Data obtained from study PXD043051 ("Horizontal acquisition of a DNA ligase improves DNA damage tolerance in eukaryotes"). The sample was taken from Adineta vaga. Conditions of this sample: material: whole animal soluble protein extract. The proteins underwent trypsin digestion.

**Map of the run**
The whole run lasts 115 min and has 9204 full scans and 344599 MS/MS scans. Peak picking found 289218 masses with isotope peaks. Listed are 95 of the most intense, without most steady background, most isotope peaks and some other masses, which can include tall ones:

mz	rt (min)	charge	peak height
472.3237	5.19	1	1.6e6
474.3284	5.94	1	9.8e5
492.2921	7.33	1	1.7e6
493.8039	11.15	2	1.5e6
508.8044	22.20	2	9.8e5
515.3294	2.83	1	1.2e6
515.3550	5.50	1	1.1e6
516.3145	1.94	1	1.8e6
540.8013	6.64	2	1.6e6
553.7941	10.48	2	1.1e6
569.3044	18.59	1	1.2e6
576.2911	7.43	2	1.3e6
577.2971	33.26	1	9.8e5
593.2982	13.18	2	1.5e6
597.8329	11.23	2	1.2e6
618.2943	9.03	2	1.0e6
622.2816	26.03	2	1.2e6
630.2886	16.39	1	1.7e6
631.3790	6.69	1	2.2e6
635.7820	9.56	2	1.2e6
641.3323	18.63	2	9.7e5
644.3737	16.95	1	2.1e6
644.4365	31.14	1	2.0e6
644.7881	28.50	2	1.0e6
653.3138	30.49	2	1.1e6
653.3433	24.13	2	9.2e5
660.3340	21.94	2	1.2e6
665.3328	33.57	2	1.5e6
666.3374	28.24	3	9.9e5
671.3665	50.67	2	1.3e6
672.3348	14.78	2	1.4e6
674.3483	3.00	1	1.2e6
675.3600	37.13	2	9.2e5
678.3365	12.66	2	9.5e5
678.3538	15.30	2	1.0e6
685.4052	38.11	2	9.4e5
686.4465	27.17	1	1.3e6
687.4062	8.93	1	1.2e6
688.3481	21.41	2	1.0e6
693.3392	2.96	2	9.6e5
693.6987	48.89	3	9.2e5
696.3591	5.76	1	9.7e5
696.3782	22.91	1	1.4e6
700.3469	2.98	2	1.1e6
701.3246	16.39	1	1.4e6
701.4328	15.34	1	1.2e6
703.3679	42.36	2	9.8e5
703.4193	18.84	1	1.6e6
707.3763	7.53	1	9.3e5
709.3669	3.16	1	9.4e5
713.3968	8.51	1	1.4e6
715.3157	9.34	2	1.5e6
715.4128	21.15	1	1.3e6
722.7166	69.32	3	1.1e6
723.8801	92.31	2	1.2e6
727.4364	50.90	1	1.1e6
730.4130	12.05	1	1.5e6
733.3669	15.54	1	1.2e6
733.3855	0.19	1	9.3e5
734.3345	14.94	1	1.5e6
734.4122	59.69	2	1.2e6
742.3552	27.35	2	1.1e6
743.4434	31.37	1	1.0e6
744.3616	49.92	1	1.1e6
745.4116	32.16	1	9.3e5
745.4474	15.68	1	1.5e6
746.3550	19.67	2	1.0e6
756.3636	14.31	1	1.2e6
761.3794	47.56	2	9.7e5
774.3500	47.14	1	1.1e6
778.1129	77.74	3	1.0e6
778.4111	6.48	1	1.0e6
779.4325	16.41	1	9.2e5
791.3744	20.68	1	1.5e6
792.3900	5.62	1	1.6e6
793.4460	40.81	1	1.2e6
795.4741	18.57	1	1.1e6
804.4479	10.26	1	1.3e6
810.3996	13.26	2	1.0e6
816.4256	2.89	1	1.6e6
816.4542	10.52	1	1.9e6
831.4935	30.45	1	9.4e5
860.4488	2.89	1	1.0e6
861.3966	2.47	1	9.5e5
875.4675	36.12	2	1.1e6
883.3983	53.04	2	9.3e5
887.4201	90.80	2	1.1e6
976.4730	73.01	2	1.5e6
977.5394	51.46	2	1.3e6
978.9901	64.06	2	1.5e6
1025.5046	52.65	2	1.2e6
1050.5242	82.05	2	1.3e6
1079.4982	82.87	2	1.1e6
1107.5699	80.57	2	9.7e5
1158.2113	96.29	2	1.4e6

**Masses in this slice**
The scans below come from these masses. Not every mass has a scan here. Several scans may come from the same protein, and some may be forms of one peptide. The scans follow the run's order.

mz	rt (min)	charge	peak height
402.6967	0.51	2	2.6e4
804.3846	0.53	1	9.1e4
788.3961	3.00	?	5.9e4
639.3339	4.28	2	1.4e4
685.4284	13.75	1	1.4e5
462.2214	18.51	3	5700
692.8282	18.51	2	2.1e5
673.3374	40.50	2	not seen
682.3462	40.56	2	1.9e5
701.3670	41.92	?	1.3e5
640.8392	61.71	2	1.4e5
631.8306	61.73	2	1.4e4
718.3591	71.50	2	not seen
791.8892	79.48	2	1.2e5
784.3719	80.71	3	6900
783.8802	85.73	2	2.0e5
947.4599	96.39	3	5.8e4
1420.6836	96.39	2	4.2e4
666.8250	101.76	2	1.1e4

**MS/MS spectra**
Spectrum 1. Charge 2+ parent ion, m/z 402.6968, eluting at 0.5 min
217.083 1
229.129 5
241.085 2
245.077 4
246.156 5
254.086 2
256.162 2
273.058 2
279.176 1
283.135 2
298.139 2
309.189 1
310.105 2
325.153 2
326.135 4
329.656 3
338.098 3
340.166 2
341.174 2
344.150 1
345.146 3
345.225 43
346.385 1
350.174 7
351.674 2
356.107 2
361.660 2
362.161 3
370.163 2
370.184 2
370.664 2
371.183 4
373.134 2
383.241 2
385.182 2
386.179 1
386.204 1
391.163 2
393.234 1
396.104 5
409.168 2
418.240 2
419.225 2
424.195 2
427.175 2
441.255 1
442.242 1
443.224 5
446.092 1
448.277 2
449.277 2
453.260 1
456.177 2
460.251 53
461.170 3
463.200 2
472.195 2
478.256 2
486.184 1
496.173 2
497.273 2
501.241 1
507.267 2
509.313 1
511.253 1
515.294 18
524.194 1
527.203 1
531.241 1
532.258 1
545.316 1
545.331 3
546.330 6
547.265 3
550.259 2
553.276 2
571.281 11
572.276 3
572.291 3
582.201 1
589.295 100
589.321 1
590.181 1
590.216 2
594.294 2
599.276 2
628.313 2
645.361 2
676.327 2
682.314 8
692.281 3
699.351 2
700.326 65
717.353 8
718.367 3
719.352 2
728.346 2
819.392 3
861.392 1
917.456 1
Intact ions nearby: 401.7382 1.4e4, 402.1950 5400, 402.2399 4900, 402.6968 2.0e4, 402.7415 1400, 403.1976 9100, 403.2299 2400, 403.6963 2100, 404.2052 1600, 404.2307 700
Annotated peaks: y2 (246.156); y3 (345.225); y4 (460.251); y5 (589.295); y6 (717.353); y2-NH3 (229.129); y4-H2O (442.242); y4-NH3 (443.224); y5-H2O (571.281); y6-NH3 (700.326); y6-H2O²⁺ (350.174); int ED-CO (217.083); int ED (245.077); int QED (373.134)
Peptide candidates:
* SQEDVAR (confidence 0.95)

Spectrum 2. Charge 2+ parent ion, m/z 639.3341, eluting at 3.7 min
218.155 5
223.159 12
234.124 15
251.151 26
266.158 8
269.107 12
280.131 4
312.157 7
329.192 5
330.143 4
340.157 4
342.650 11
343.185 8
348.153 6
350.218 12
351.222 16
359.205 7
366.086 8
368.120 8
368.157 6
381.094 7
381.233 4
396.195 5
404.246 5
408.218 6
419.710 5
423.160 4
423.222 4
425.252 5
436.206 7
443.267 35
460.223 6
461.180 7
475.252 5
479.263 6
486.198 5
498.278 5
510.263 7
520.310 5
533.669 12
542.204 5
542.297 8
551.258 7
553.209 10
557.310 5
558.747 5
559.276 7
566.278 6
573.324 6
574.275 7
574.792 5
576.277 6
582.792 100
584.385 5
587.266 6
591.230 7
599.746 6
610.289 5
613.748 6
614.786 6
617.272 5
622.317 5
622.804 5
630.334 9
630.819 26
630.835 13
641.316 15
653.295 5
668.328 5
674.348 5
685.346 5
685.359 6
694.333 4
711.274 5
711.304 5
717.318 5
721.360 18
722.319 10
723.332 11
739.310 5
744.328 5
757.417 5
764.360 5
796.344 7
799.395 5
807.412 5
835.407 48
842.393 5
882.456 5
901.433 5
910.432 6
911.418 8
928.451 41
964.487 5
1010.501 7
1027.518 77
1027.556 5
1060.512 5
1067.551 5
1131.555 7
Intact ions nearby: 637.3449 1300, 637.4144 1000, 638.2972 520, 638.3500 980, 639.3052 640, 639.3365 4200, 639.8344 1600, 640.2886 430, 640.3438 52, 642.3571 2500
Annotated peaks: y4 (443.267); y5 (557.310); y6 (685.359); y6²⁺ (343.185); y7 (799.395); y8 (928.451); y9 (1027.518); y10²⁺ (582.792); b2 (251.151); b3 (350.218); b4 (479.263); b6 (721.360); b7 (835.407); b9 (1060.512); b10 (1131.555); b10²⁺ (566.278); y4-H2O (425.252); y6-NH3 (668.328); y8-H2O (910.432); y8-NH3 (911.418); y9-NH3 (1010.501); y10-NH3²⁺ (574.275); b5-NH3 (576.277); a2 (223.159); a7 (807.412); precursor-H2O²⁺ (630.334); precursor-NH3²⁺ (630.819); int ENQN (486.198); precursor-H2O²⁺ iso1 (630.835)
Peptide candidates:
* IHVENQNPQAK (confidence 0.99)

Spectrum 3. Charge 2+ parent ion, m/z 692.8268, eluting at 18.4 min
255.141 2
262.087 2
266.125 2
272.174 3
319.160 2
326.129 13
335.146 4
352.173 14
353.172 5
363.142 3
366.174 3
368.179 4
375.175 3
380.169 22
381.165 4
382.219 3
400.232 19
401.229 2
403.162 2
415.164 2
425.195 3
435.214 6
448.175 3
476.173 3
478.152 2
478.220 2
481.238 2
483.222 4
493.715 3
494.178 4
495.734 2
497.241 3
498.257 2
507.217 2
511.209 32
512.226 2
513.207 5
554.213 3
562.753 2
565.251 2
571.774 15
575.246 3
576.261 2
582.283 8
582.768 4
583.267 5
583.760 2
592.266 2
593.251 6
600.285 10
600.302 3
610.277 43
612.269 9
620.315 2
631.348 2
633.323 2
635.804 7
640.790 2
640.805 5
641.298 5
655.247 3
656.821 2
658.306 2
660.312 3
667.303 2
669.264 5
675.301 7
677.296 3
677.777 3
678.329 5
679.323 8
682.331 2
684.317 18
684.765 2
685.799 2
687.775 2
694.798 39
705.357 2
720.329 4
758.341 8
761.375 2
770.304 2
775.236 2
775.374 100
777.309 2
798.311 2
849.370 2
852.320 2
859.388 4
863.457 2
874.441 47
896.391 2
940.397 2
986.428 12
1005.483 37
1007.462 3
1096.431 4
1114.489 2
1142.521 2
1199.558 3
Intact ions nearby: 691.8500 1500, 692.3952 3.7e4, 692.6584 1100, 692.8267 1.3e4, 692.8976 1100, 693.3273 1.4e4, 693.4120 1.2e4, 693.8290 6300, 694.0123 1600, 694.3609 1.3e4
Annotated peaks: y2 (272.174); y3 (400.232); y5 (678.329); y6 (775.374); y7 (874.441); y8 (1005.483); y9²⁺ (571.774); y10 (1199.558); y10²⁺ (600.285); y11²⁺ (635.804); b4 (380.169); b5 (511.209); b6 (610.277); y3-H2O (382.219); y4-H2O (497.241); y5-H2O (660.312); y6-NH3 (758.341); b4-NH3 (363.142); b5-NH3 (494.178); b6-H2O (592.266); b6-NH3 (593.251); a4 (352.173); a6 (582.283); precursor-NH3²⁺ (684.317); int AGH (266.125); int GHM (326.129); int GHMV (425.195)
Peptide candidates:
* NAGHMVPYDQPR (confidence 0.99)

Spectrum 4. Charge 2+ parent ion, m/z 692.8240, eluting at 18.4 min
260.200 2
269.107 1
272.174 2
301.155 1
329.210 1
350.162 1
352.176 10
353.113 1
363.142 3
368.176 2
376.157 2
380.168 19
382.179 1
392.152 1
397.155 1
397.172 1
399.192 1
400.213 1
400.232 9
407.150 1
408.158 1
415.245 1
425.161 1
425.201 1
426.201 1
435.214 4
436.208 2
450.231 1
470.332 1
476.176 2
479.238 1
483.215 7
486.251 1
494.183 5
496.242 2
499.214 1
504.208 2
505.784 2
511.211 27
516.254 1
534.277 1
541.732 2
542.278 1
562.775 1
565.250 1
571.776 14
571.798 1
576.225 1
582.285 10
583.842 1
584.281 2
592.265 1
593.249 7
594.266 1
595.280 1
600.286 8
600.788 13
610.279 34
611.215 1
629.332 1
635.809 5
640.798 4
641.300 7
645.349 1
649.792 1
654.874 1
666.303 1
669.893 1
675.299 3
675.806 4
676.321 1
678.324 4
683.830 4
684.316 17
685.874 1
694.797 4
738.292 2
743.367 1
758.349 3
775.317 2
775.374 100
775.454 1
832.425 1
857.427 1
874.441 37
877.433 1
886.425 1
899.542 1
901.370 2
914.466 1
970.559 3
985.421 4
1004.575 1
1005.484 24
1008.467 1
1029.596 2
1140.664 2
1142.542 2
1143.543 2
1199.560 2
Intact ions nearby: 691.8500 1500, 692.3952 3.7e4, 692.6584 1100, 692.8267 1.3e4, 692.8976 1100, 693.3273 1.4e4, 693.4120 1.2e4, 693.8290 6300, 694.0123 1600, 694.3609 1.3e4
The same precursor as scan 3 and at about the same time. Recurring here: that scan's y5, y6, y7, y8, y9²⁺, y10, y10²⁺ and y11²⁺.
Annotated peaks: y2 (272.174); y3 (400.232); y5 (678.324); y6 (775.374); y7 (874.441); y8 (1005.484); y9 (1142.542); y9²⁺ (571.776); y10 (1199.560); y10²⁺ (600.286); y11²⁺ (635.809); b4 (380.168); b5 (511.211); b6 (610.279); b9 (985.421); y6-NH3 (758.349); y7-NH3 (857.427); y9-H2O²⁺ (562.775); b4-NH3 (363.142); b5-NH3 (494.183); b6-H2O (592.265); b6-NH3 (593.249); a4 (352.176); a5 (483.215); a6 (582.285); precursor-H2O²⁺ (683.830); precursor-NH3²⁺ (684.316); int HM (269.107); int HMV (368.176); int PYDQ (504.208); y9 iso1 (1143.543)
Peptide candidates:
* NAGHMVPYDQPR (confidence 0.99)

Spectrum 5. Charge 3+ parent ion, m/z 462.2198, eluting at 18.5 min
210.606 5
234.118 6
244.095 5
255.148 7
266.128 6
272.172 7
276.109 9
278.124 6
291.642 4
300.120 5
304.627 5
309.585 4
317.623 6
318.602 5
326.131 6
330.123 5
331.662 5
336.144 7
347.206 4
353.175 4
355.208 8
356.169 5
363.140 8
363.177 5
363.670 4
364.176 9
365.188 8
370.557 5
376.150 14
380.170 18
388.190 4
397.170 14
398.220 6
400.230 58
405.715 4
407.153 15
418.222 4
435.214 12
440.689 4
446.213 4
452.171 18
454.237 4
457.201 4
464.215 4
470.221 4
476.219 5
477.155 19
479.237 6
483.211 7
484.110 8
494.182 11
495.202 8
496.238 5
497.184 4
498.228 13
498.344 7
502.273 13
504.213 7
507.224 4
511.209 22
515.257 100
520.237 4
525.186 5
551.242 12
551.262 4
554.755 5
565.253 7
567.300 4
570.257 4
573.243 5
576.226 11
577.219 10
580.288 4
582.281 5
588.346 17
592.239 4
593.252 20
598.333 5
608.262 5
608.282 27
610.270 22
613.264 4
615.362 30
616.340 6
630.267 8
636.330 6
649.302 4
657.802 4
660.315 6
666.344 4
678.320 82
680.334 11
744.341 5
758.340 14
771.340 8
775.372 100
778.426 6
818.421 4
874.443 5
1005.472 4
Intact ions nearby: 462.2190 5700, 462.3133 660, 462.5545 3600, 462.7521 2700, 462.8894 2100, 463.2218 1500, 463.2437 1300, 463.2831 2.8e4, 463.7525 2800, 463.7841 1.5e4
Same neutral mass as scan 3, in a different charge state and at about the same time. Shared peaks include that scan's b5, b6, y2, y3, y5, y6, y7 and y8.
Annotated peaks: y2 (272.172); y3 (400.230); y4 (515.257); y5 (678.320); y6 (775.372); y6²⁺ (388.190); y7 (874.443); y8 (1005.472); b4 (380.170); b5 (511.209); b6 (610.270); y2-NH3 (255.148); y4-NH3 (498.228); y5-H2O (660.315); y6-NH3 (758.340); b4-NH3 (363.140); b5-NH3 (494.182); b6-NH3 (593.252); a5 (483.211); a6 (582.281); int PYD (376.150); int YDQ (407.153)
Peptide candidates:
* NAGHMVPYDQPR (confidence 0.99)

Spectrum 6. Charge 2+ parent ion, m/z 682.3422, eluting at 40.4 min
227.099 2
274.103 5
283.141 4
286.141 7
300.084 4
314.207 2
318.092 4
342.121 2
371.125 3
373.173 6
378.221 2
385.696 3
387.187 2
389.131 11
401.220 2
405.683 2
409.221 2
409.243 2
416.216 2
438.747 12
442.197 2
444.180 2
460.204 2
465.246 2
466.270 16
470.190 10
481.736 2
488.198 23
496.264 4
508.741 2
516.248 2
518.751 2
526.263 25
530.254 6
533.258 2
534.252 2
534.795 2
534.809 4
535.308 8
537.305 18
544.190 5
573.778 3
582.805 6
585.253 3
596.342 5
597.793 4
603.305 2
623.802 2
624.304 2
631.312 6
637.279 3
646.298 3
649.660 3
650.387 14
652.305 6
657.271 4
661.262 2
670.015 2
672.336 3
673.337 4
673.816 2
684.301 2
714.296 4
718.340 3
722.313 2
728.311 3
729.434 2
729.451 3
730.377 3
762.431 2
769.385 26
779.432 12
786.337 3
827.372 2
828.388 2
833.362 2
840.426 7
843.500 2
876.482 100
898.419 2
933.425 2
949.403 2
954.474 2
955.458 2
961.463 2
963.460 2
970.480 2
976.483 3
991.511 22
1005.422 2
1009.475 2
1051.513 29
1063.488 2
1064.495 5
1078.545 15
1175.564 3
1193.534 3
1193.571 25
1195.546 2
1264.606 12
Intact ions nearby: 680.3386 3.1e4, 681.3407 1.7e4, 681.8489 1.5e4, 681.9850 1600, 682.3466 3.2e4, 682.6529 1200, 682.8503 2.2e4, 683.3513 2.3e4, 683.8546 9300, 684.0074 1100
Annotated peaks: y3 (409.243); y4 (466.270); y5 (537.305); y6 (650.387); y7 (779.432); y8 (876.482); y8²⁺ (438.747); y9 (991.511); y9²⁺ (496.264); y10 (1078.545); y11 (1193.571); y12 (1264.606); b3 (286.141); b4 (373.173); b5 (488.198); b6 (585.253); b7 (714.296); b8 (827.372); b9 (898.419); y11-H2O (1175.564); y12-H2O²⁺ (623.802); y12-NH3²⁺ (624.304); b5-H2O (470.190); a5 (460.204); precursor-H2O²⁺ (673.337); int ADS (274.103); int DSD-H2O (300.084); int DSD (318.092); int ADSD (389.131); int PEIAGY (631.312)
Peptide candidates:
* VADSDPEIAGYVK (confidence 0.99)

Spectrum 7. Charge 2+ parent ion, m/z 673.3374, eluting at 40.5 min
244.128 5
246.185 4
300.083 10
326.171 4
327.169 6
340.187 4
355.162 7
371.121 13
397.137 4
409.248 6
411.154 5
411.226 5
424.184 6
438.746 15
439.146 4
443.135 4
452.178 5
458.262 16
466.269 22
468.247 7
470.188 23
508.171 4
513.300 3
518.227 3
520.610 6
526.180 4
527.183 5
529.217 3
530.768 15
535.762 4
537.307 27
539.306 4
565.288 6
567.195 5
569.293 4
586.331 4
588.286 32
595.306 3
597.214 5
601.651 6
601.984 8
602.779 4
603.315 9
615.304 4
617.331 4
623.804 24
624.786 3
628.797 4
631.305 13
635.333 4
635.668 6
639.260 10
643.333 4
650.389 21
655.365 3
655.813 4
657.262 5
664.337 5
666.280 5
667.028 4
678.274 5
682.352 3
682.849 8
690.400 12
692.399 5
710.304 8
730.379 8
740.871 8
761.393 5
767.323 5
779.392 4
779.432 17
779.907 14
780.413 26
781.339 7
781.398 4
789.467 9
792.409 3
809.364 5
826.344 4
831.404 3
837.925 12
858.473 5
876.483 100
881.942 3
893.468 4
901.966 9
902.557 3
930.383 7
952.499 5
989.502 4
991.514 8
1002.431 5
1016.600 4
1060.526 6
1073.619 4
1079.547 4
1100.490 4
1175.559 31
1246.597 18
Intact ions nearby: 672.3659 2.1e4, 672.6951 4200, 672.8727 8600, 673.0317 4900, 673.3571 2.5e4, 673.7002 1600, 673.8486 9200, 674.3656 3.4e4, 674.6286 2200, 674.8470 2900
Against scan 6, this peptide measures about 18.01 Da lighter. Recurring here: that scan's y3, y4, y5, y6, y7, y8, y8²⁺ and y9. Shifted by that mass: that scan's b4 to 355.162, b5 to 470.188, b8 to 809.364, y10 to 1060.526, y11 to 1175.559.
Annotated peaks: y2 (246.185); y3 (409.248); y4 (466.269); y5 (537.307); y6 (650.389); y7 (779.432); y8 (876.483); y8²⁺ (438.746); y9 (991.514); y10 (1060.526); y10²⁺ (530.768); y11 (1175.559); y11²⁺ (588.286); y12 (1246.597); y12²⁺ (623.804); b4 (355.162); b5 (470.188); b8 (809.364); b11 (1100.490); y8-H2O (858.473); b5-H2O (452.178); b7-H2O (678.274); a4 (327.169); precursor-H2O²⁺ (664.337); int DS[Dehydrated]D (300.083); int PEI (340.187); int ADS[Dehydrated]D (371.121); int DS[Dehydrated]DP (397.137); int S[Dehydrated]DPE (411.154); int PEIA (411.226); int PEIAG (468.247)
Peptide candidates:
* VADS[Dehydrated]DPEIAGYVK (confidence 0.80)
* VAD[Dehydrated]SDPEIAGYVK (confidence 0.05)
Positional isomers that this scan does not fully resolve.

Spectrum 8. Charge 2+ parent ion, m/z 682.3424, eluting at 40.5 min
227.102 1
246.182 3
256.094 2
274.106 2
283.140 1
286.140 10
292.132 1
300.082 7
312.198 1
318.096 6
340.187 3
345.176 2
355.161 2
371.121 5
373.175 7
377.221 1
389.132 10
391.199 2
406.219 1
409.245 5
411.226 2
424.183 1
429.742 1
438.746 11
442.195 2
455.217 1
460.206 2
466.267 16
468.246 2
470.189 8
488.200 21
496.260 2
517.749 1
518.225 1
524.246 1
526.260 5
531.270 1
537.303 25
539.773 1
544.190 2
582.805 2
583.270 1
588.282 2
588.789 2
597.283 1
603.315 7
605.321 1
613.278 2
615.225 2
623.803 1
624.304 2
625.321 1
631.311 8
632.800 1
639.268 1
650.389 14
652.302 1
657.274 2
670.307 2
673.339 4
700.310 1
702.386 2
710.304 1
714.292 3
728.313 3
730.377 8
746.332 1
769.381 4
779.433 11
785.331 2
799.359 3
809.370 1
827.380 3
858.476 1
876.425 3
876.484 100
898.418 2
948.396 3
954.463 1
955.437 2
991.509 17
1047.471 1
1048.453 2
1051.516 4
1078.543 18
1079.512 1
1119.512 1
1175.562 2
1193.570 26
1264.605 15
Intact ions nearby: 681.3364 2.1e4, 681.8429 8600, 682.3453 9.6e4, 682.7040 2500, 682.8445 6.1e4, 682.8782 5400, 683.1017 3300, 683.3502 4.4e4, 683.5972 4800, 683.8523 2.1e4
Same precursor as scan 6 and at about the same time. Recurring here: that scan's y7, y8, y8²⁺, y9, y9²⁺, y10, y11 and y12.
Annotated peaks: y2 (246.182); y3 (409.245); y4 (466.267); y5 (537.303); y6 (650.389); y7 (779.433); y8 (876.484); y8²⁺ (438.746); y9 (991.509); y9²⁺ (496.260); y10 (1078.543); y10²⁺ (539.773); y11 (1193.570); y11²⁺ (597.283); y12 (1264.605); b3 (286.140); b4 (373.175); b5 (488.200); b7 (714.292); b8 (827.380); b9 (898.418); b10 (955.437); y8-H2O (858.476); y8-H2O²⁺ (429.742); y11-H2O (1175.562); y11-H2O²⁺ (588.282); y12-H2O²⁺ (623.803); b4-H2O (355.161); b5-H2O (470.189); b8-H2O (809.370); a4 (345.176); a5 (460.206); precursor-H2O²⁺ (673.339); int PE (227.102); int ADS-H2O (256.094); int ADS (274.106); int AGY (292.132); int DSD-H2O (300.082); int DSD (318.096); int PEI (340.187); int ADSD (389.132); int AGYV (391.199); int PEIA (411.226); int DPEI (455.217); int PEIAG (468.246); int PEIAGY (631.311); y11-H2O²⁺ iso1 (588.789); y12-H2O²⁺ iso1 (624.304)
Peptide candidates:
* VADSDPEIAGYVK (confidence 0.99)

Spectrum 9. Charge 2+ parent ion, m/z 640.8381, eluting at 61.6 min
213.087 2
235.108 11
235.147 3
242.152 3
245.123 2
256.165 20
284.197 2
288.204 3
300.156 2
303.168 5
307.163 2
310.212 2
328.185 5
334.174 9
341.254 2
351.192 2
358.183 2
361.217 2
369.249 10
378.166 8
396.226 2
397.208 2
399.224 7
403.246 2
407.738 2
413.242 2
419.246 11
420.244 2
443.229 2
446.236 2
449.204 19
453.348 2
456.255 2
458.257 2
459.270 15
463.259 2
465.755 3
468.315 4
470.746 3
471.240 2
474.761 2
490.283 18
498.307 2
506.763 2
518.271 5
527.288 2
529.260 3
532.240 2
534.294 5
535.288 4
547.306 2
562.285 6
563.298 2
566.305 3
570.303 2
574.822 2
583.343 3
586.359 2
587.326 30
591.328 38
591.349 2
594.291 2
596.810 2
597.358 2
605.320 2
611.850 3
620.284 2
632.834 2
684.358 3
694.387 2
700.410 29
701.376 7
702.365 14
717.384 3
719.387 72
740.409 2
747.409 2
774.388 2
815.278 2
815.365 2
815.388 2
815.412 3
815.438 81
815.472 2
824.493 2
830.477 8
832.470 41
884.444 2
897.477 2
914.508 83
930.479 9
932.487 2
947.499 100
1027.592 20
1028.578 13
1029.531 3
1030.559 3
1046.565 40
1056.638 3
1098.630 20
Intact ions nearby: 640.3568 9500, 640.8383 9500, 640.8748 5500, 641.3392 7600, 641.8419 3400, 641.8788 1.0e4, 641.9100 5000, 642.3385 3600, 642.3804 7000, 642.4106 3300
Annotated peaks: y3 (419.246); y4 (490.283); y5 (591.328); y6 (719.387); y7 (832.470); y8 (947.499); y9 (1046.565); y10²⁺ (605.320); b2 (235.108); b3 (334.174); b4 (449.204); b5 (562.285); y6-H2O (701.376); y6-NH3 (702.365); y6-H2O²⁺ (351.192); y7-NH3 (815.438); y7-H2O²⁺ (407.738); y8-NH3 (930.479); y9-NH3 (1029.531); y10-NH3²⁺ (596.810); a5 (534.294); int LQ (242.152); int VDL (328.185); int YVD (378.166)
Peptide candidates:
* AYVDLQTALMR (confidence 0.99)

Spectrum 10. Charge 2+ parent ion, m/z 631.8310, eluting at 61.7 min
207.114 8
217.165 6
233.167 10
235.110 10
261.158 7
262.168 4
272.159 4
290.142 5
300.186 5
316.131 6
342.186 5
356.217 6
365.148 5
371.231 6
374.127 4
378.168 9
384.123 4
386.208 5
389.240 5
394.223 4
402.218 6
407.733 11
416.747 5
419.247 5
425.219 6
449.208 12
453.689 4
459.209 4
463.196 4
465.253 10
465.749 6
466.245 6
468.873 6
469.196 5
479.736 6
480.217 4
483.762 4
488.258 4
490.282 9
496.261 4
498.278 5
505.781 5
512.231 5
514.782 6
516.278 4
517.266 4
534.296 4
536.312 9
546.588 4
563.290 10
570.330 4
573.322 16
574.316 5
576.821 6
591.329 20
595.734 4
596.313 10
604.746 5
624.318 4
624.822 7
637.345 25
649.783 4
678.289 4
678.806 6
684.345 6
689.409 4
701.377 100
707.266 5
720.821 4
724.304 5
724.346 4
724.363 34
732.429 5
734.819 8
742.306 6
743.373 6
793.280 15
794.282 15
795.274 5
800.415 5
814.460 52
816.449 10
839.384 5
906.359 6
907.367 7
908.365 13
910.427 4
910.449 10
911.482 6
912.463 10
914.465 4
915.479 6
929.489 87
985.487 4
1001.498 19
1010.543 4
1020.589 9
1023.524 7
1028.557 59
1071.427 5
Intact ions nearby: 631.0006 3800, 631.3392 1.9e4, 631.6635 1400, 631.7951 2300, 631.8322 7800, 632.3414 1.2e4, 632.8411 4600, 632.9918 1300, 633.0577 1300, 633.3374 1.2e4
Compared with scan 9, the neutral mass is about 18.01 Da lighter. Shared peaks include scan 9's b2, b4, y3 and y4. Moved by the same mass: that scan's y5 to 573.322, y6 to 701.377, y7 to 814.460, y8 to 929.489, y9 to 1028.557.
Annotated peaks: y3 (419.247); y4 (490.282); y5 (573.322); y6 (701.377); y7 (814.460); y7²⁺ (407.733); y8 (929.489); y8²⁺ (465.253); y9 (1028.557); y9²⁺ (514.782); y10²⁺ (596.313); b2 (235.110); b4 (449.208); y3-NH3 (402.218); y6-NH3 (684.345); y6-H2O²⁺ (342.186); y8-H2O (911.482); y8-NH3 (912.463); y9-H2O (1010.543); y9-H2O²⁺ (505.781); a2 (207.114); int YVD (378.168)
Peptide candidates:
* AYVDLQT[Dehydrated]ALMR (confidence 0.85)

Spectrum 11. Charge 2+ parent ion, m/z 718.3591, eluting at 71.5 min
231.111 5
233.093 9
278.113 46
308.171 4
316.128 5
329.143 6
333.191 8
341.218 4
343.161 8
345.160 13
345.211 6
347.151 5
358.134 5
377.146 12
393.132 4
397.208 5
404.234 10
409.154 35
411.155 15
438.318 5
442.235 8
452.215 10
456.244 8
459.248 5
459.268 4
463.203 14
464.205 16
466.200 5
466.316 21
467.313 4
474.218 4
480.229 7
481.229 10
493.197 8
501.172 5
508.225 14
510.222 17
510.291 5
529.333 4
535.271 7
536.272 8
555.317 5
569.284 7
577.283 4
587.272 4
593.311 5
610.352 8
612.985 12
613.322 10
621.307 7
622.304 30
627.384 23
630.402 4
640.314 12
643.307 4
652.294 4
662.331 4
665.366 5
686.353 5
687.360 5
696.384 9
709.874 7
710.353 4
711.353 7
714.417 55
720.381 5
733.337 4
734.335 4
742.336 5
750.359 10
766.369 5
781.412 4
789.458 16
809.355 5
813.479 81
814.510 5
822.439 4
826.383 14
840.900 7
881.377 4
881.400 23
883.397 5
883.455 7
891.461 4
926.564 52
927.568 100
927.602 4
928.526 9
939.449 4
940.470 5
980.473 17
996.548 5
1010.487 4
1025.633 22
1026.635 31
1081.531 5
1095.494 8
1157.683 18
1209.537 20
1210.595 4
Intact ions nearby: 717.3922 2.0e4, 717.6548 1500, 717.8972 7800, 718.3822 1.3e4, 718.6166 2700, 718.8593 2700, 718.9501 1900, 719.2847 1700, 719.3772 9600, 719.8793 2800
Annotated peaks: y2 (333.191); y3 (404.234); y4 (535.271); y5 (622.304); y6 (750.359); y7 (881.400); y8 (980.473); y9 (1095.494); y10 (1209.537); b3 (341.218); b4 (456.244); b5 (555.317); b6 (686.353); y6-NH3 (733.337)
Peptide candidates:
* LLNDVMQSMAWK (confidence 0.90)

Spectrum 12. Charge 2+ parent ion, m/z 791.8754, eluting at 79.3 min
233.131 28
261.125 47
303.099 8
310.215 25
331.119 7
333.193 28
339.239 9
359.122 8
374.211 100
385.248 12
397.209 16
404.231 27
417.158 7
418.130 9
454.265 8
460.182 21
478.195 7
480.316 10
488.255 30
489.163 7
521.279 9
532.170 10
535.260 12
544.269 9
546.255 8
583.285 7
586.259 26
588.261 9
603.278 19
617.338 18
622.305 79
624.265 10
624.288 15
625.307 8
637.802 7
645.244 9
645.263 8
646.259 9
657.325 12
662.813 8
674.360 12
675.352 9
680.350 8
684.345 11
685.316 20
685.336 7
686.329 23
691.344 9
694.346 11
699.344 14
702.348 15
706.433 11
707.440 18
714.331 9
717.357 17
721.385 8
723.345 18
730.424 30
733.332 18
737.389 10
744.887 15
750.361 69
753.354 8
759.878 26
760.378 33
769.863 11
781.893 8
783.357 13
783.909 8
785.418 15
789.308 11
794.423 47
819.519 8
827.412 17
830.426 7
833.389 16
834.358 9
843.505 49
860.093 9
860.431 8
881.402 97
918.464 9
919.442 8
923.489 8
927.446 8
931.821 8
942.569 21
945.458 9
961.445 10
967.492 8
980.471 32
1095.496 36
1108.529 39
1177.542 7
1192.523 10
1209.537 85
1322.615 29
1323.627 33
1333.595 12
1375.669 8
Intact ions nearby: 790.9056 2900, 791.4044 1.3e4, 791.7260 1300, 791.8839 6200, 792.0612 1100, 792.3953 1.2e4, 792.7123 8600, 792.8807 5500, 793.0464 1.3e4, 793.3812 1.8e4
Relative to scan 11, this peptide measures about 147.03 Da heavier. Recurring here: scan 11's y2, y3, y5, y6, y7, y8, y9 and y10. Moved by the same mass: scan 11's b3 to 488.255 (b4 here), b4 to 603.278 (b5 here), b5 to 702.348 (b6 here), b6 to 833.389 (b7 here).
Annotated peaks: y2 (333.193); y3 (404.231); y5 (622.305); y6 (750.361); y7 (881.402); y8 (980.471); y9 (1095.496); y10 (1209.537); y11 (1322.615); b2 (261.125); b3 (374.211); b4 (488.255); b5 (603.278); b6 (702.348); b7 (833.389); b8 (961.445); y6-NH3 (733.332); y10-NH3 (1192.523); b3-CH4SO (310.215); b5-NH3 (586.259); b6-H2O (684.345); b6-NH3 (685.316); a2 (233.131); precursor-CH4SO²⁺ (759.878); precursor-NH3²⁺ (783.357); precursor-CH4SO²⁺ iso1 (760.378); y11 iso1 (1323.627)
Peptide candidates:
* M[Oxidation]LLNDVMQSMAWK (confidence 0.99)

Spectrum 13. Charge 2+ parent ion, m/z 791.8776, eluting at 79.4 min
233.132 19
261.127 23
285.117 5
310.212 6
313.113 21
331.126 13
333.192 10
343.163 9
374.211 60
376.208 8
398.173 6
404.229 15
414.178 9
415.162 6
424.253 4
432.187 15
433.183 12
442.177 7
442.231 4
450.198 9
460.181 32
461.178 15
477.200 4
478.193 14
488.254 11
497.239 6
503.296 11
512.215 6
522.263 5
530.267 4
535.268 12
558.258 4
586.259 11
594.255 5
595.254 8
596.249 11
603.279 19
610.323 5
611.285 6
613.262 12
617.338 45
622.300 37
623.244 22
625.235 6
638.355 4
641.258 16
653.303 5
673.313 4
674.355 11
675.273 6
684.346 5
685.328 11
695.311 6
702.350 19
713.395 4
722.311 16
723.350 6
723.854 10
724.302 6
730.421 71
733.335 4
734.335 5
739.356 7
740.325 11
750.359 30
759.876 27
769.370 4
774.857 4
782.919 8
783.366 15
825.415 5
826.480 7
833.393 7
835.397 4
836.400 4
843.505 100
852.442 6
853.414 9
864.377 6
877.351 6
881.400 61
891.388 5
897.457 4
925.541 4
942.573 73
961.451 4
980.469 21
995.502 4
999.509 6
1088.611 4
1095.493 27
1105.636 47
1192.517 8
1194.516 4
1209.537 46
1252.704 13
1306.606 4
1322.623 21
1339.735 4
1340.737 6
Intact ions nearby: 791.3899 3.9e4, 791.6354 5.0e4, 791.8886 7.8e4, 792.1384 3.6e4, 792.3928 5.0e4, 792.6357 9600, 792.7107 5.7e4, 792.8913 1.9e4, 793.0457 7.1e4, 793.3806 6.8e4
The same precursor as scan 12 and at about the same time. Shared peaks include that scan's y3, y5, y6, y7, y8, y9, y10 and y11.
Annotated peaks: y2 (333.192); y3 (404.229); y4 (535.268); y5 (622.300); y6 (750.359); y7 (881.400); y8 (980.469); y9 (1095.493); y10 (1209.537); y11 (1322.623); b2 (261.127); b3 (374.211); b4 (488.254); b5 (603.279); b6 (702.350); b7 (833.393); b8 (961.451); y6-NH3 (733.335); y7-NH3 (864.377); y10-NH3 (1192.517); y11-NH3²⁺ (653.303); b3-CH4SO (310.212); b4-CH4SO (424.253); b5-NH3 (586.259); b6-NH3 (685.328); a2 (233.132); a6 (674.355); precursor-CH4SO²⁺ (759.876); precursor-NH3²⁺ (783.366); int LND (343.163); int LNDV (442.231)
Peptide candidates:
* M[Oxidation]LLNDVMQSMAWK (confidence 0.99)

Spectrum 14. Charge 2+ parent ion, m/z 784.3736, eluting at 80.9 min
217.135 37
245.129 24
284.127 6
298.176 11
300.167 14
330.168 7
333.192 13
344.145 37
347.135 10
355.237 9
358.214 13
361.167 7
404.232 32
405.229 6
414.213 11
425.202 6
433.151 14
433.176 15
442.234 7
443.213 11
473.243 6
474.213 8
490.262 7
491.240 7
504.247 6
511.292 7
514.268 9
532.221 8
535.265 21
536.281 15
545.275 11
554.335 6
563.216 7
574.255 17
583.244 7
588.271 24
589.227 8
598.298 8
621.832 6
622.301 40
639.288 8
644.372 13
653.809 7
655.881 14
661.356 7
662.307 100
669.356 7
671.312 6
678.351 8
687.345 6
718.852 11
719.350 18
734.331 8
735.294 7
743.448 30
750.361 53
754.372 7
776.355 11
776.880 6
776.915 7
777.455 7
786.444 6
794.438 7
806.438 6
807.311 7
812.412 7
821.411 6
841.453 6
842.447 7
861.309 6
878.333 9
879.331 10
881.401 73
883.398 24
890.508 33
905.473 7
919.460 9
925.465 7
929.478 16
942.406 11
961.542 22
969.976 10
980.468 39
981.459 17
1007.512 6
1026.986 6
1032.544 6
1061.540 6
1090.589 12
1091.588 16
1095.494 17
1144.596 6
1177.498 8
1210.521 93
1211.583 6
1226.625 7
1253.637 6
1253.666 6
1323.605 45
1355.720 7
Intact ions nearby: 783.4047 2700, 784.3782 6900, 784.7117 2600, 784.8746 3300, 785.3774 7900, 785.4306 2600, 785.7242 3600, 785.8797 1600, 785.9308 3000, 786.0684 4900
Relative to scan 12, this peptide measures about 15.00 Da lighter. Shared peaks include scan 12's y2, y3, y5, y6, y7, y8 and y9. Shifted by that mass: that scan's b4 to 473.243, b5 to 588.271.
Annotated peaks: y2 (333.192); y3 (404.232); y4 (535.265); y5 (622.301); y6 (750.361); y7 (881.401); y8 (980.468); y9 (1095.494); y10 (1210.521); y11 (1323.605); y11²⁺ (662.307); y12²⁺ (718.852); b2 (245.129); b3 (358.214); b4 (473.243); b5 (588.271); a2 (217.135); int LN[Deamidated]D (344.145); int LN[Deamidated]DV (443.213); y12²⁺ iso1 (719.350)
Peptide candidates:
* MLLN[Deamidated]DVMQSMAWK (confidence 0.99)

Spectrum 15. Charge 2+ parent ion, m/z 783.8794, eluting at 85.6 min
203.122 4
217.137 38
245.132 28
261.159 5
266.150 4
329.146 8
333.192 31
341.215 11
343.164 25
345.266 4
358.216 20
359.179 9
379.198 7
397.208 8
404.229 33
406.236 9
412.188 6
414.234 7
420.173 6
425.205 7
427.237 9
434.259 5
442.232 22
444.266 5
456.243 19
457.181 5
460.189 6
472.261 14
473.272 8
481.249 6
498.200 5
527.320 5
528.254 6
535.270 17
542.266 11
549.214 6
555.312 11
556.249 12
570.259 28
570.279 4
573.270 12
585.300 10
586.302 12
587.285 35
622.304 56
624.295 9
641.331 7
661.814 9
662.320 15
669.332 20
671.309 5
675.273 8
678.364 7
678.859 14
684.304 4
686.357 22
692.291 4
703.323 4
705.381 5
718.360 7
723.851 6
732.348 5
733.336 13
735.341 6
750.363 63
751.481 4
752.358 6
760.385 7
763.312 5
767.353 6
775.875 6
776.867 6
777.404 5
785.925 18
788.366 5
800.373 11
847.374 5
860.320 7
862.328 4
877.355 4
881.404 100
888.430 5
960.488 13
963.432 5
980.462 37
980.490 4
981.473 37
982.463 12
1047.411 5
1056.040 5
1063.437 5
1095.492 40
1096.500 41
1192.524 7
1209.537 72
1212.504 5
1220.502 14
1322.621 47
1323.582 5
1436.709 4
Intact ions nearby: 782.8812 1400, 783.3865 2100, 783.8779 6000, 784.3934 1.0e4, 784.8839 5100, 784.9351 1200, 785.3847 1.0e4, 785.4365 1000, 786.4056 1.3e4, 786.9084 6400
Compared with scan 14, the neutral mass is about 0.99 Da lighter. The peaks in common include that scan's y2, y3, y4, y5, y6, y7, y8 and y9. Shifted by that mass, divided by the ion's charge: scan 14's b4 to 472.261, b5 to 587.285, y10 to 1209.537, y11 to 1322.621, y11²⁺ to 661.814.
Annotated peaks: y2 (333.192); y3 (404.229); y4 (535.270); y5 (622.304); y6 (750.363); y7 (881.404); y8 (980.462); y9 (1095.492); y10 (1209.537); y11 (1322.621); y11²⁺ (661.814); y12²⁺ (718.360); b2 (245.132); b3 (358.216); b4 (472.261); b5 (587.285); b6 (686.357); y6-H2O (732.348); y6-NH3 (733.336); y8-NH3 (963.432); y10-NH3 (1192.524); b5-NH3 (570.259); b6-NH3 (669.332); b7-NH3 (800.373); a2 (217.137); a4 (444.266); int NDV (329.146); int LND (343.164); int LNDV (442.232); int LLND (456.243); int NDVM (460.189); y11²⁺ iso1 (662.320); y8 iso1 (981.473); y9 iso1 (1096.500)
Peptide candidates:
* MLLNDVMQSMAWK (confidence 0.99)

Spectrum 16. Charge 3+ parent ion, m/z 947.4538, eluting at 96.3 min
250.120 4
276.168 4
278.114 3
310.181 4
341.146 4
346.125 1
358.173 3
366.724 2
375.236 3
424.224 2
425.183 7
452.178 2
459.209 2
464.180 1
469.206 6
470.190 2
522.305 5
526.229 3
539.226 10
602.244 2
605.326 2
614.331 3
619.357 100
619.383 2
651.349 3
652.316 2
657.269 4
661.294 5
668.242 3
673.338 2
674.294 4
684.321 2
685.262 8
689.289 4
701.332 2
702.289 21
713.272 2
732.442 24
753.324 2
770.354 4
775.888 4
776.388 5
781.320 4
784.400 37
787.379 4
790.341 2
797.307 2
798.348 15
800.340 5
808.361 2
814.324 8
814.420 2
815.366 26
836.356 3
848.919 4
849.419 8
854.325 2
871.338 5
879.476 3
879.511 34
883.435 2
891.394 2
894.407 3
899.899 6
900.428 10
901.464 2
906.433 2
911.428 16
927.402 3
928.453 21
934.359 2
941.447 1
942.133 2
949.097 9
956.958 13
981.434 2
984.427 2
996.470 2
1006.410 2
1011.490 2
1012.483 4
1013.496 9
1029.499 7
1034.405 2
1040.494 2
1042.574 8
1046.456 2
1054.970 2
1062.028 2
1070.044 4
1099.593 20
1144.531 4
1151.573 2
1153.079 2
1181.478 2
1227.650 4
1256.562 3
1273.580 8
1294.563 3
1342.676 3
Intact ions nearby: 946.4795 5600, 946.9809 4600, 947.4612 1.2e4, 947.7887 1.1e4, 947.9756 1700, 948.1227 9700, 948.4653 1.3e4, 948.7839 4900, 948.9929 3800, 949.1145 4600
Annotated peaks: y2 (276.168); y3 (375.236); y4 (522.305); y5 (619.357); y5²⁺ (310.181); y6 (732.442); y6²⁺ (366.724); y7 (879.511); y8 (1042.574); y9 (1099.593); y10 (1227.650); y10²⁺ (614.331); y11 (1342.676); y13²⁺ (784.400); y14²⁺ (848.919); y15²⁺ (906.433); y16²⁺ (956.958); y17²⁺ (1013.496); y18²⁺ (1070.044); y19²⁺ (1151.573); b2 (278.114); b3 (425.183); b4 (539.226); b5 (702.289); b6 (815.366); b7 (928.453); b8 (1029.499); b9 (1144.531); b10 (1273.580); y10-H2O²⁺ (605.326); y13-NH3²⁺ (775.888); b5-NH3 (685.262); b6-NH3 (798.348); b7-NH3 (911.428); b8-H2O (1011.490); b8-NH3 (1012.483); b10-NH3 (1256.562); a2 (250.120); a5 (674.294); a6 (787.379); precursor-H2O³⁺ (941.447); int PQD (341.146); int TDE (346.125); int YFI (424.224); int LTDE (459.209); int DQGY (464.180); int PQDQ (469.206); int DEPQ (470.190); int PQDQG (526.229); int PQDQGY (689.289); y13-NH3²⁺ iso1 (776.388); y14²⁺ iso1 (849.419)
Peptide candidates:
* NYFNYLLTDEPQDQGYFIPFVTR (confidence 0.99)

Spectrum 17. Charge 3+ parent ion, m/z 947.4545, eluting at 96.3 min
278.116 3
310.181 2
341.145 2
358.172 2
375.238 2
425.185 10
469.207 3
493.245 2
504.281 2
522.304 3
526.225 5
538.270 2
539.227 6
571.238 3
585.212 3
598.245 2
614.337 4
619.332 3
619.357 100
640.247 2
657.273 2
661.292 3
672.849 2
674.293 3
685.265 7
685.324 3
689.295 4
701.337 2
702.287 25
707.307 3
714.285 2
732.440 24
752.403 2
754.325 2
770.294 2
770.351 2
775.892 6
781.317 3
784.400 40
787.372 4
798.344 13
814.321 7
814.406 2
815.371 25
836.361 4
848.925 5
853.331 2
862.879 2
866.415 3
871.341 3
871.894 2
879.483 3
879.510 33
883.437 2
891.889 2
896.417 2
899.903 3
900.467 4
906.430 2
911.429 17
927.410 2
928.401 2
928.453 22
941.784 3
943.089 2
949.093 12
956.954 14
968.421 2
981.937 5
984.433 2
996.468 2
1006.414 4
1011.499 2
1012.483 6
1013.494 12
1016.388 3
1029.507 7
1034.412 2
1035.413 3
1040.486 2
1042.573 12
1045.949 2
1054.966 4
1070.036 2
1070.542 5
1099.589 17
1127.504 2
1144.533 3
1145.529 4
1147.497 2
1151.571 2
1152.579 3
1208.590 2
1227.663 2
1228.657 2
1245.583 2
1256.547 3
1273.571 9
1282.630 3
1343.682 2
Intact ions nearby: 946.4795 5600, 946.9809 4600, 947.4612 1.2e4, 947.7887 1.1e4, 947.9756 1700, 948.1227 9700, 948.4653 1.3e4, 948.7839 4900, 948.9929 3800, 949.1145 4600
Same precursor as scan 16 and at about the same time. The peaks in common include scan 16's y10²⁺, y13²⁺, y14²⁺, y15²⁺, y16²⁺, y17²⁺, y18²⁺ and y19²⁺.
Annotated peaks: y3 (375.238); y4 (522.304); y5 (619.357); y5²⁺ (310.181); y6 (732.440); y7 (879.510); y8 (1042.573); y9 (1099.589); y10 (1227.663); y10²⁺ (614.337); y13²⁺ (784.400); y14²⁺ (848.925); y15²⁺ (906.430); y16²⁺ (956.954); y17²⁺ (1013.494); y18²⁺ (1070.036); y19²⁺ (1151.571); y20²⁺ (1208.590); b2 (278.116); b3 (425.185); b4 (539.227); b5 (702.287); b6 (815.371); b7 (928.453); b8 (1029.507); b9 (1144.533); b10 (1273.571); y13-NH3²⁺ (775.892); b5-NH3 (685.265); b6-NH3 (798.344); b7-NH3 (911.429); b8-H2O (1011.499); b8-NH3 (1012.483); b9-NH3 (1127.504); b10-NH3 (1256.547); a5 (674.293); a6 (787.372); a7 (900.467); a10 (1245.583); precursor-NH3³⁺ (941.784); int PQD (341.145); int PQDQ (469.207); int NYLL (504.281); int PQDQG (526.225); int FNYL (538.270); b9 iso1 (1145.529); y10 iso1 (1228.657)
Peptide candidates:
* NYFNYLLTDEPQDQGYFIPFVTR (confidence 0.99)

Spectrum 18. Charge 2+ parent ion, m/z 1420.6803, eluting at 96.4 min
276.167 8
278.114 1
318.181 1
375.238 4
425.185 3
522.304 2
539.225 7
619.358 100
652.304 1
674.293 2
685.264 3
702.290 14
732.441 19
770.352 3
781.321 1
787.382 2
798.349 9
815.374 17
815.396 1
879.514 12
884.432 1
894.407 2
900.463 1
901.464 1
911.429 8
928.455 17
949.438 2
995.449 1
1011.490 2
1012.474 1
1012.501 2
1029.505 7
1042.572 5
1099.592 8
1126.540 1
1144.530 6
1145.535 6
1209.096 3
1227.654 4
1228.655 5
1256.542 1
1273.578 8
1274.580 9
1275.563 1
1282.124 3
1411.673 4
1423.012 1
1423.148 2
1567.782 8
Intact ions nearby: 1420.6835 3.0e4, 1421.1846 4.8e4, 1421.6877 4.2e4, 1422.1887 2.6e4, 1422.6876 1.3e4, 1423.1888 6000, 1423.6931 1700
The same neutral mass as scan 17, in a different charge state and at about the same time. Recurring here: scan 17's y3, y4, y5, y6, y7, y8, y9 and y10.
Annotated peaks: y2 (276.167); y3 (375.238); y4 (522.304); y5 (619.358); y6 (732.441); y7 (879.514); y8 (1042.572); y9 (1099.592); y10 (1227.654); y13 (1567.782); y21²⁺ (1282.124); b2 (278.114); b3 (425.185); b4 (539.225); b5 (702.290); b6 (815.374); b7 (928.455); b8 (1029.505); b9 (1144.530); b10 (1273.578); b5-NH3 (685.264); b6-NH3 (798.349); b7-NH3 (911.429); b8-H2O (1011.490); b8-NH3 (1012.474); b10-NH3 (1256.542); a5 (674.293); a6 (787.382); a7 (900.463); precursor-H2O²⁺ (1411.673); a7 iso1 (901.464); b8-H2O iso1 (1012.501); b9 iso1 (1145.535); y10 iso1 (1228.655); b10 iso1 (1274.580)
Peptide candidates:
* NYFNYLLTDEPQDQGYFIPFVTR (confidence 0.99)

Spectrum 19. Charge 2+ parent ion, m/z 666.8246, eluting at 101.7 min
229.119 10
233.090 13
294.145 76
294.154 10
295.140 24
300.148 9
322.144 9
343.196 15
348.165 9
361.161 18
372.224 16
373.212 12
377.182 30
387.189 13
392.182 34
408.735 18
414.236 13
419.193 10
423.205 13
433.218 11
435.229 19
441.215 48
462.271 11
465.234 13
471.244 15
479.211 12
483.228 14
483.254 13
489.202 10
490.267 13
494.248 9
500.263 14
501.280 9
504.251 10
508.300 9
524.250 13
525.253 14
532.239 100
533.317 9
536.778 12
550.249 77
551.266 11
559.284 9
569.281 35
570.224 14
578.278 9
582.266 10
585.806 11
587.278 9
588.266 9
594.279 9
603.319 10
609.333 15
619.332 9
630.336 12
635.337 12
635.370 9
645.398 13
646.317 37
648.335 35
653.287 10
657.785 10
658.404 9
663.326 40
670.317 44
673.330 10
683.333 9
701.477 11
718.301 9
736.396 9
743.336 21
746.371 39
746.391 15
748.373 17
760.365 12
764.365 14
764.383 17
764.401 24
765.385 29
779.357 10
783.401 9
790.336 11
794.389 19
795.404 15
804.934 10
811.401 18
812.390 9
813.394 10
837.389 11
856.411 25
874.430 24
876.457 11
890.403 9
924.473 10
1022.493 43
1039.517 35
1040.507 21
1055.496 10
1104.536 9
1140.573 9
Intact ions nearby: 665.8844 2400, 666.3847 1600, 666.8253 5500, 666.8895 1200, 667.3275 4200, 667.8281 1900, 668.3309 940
Annotated peaks: y2 (294.145); y3 (441.215); y4 (569.281); y5 (670.317); y6 (783.401); y9 (1104.536); b2 (229.119); b3 (392.182); b4 (479.211); b5 (550.249); b6 (663.326); b7 (764.383); b9 (1039.517); y3-H2O (423.205); y5-NH3 (653.287); y6-H2O (765.385); b5-H2O (532.239); b7-H2O (746.371); b8-H2O (874.430); b9-NH3 (1022.493); a6 (635.337); int LTQ (343.196); int TQF (377.182); int ALTQ (414.236); int LTQF (490.267); int TQFF (524.250)
Peptide candidates:
* DLYSALTQFFQ (confidence 0.99)

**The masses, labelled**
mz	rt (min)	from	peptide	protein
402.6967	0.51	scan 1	SQEDVAR	Carboxypeptidase (A0A815JX05)
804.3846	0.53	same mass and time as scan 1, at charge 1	SQEDVAR	Carboxypeptidase (A0A815JX05)
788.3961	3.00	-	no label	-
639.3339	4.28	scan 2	IHVENQNPQAK	Carboxypeptidase (A0A815JX05)
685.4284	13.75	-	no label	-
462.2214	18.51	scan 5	NAGHMVPYDQPR	Carboxypeptidase (A0A815JX05)
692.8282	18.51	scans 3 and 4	NAGHMVPYDQPR	Carboxypeptidase (A0A815JX05)
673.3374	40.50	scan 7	VADS[Dehydrated]DPEIAGYVK (site uncertain)	Carboxypeptidase (A0A815JX05)
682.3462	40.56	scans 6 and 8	VADSDPEIAGYVK	Carboxypeptidase (A0A815JX05)
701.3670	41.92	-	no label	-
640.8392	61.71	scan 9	AYVDLQTALMR	Carboxypeptidase (A0A815JX05)
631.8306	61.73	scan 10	AYVDLQT[Dehydrated]ALMR	Carboxypeptidase (A0A815JX05)
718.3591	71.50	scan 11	LLNDVMQSMAWK	Carboxypeptidase (A0A815JX05)
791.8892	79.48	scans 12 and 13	M[Oxidation]LLNDVMQSMAWK	Carboxypeptidase (A0A815JX05)
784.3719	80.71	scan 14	MLLN[Deamidated]DVMQSMAWK	Carboxypeptidase (A0A815JX05)
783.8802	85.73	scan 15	MLLNDVMQSMAWK	Carboxypeptidase (A0A815JX05)
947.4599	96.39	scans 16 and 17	NYFNYLLTDEPQDQGYFIPFVTR	Carboxypeptidase (A0A815JX05)
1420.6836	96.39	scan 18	NYFNYLLTDEPQDQGYFIPFVTR	Carboxypeptidase (A0A815JX05)
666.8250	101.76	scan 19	DLYSALTQFFQ	Carboxypeptidase (A0A815JX05)

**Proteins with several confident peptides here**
- Scans 1, 2, 3, 4, 5, 6, 7, 8, 9, 10, 11, 12, 13, 14, 15, 16, 17, 18 and 19: 9 peptides of Carboxypeptidase (XAT740_LOCUS33273, A0A815JX05, Adineta ricciae). These scans cover residues 174-191, 220-230, 269-279, 317-339, 363-375, 427-439 and 453-464 of its 479 residues.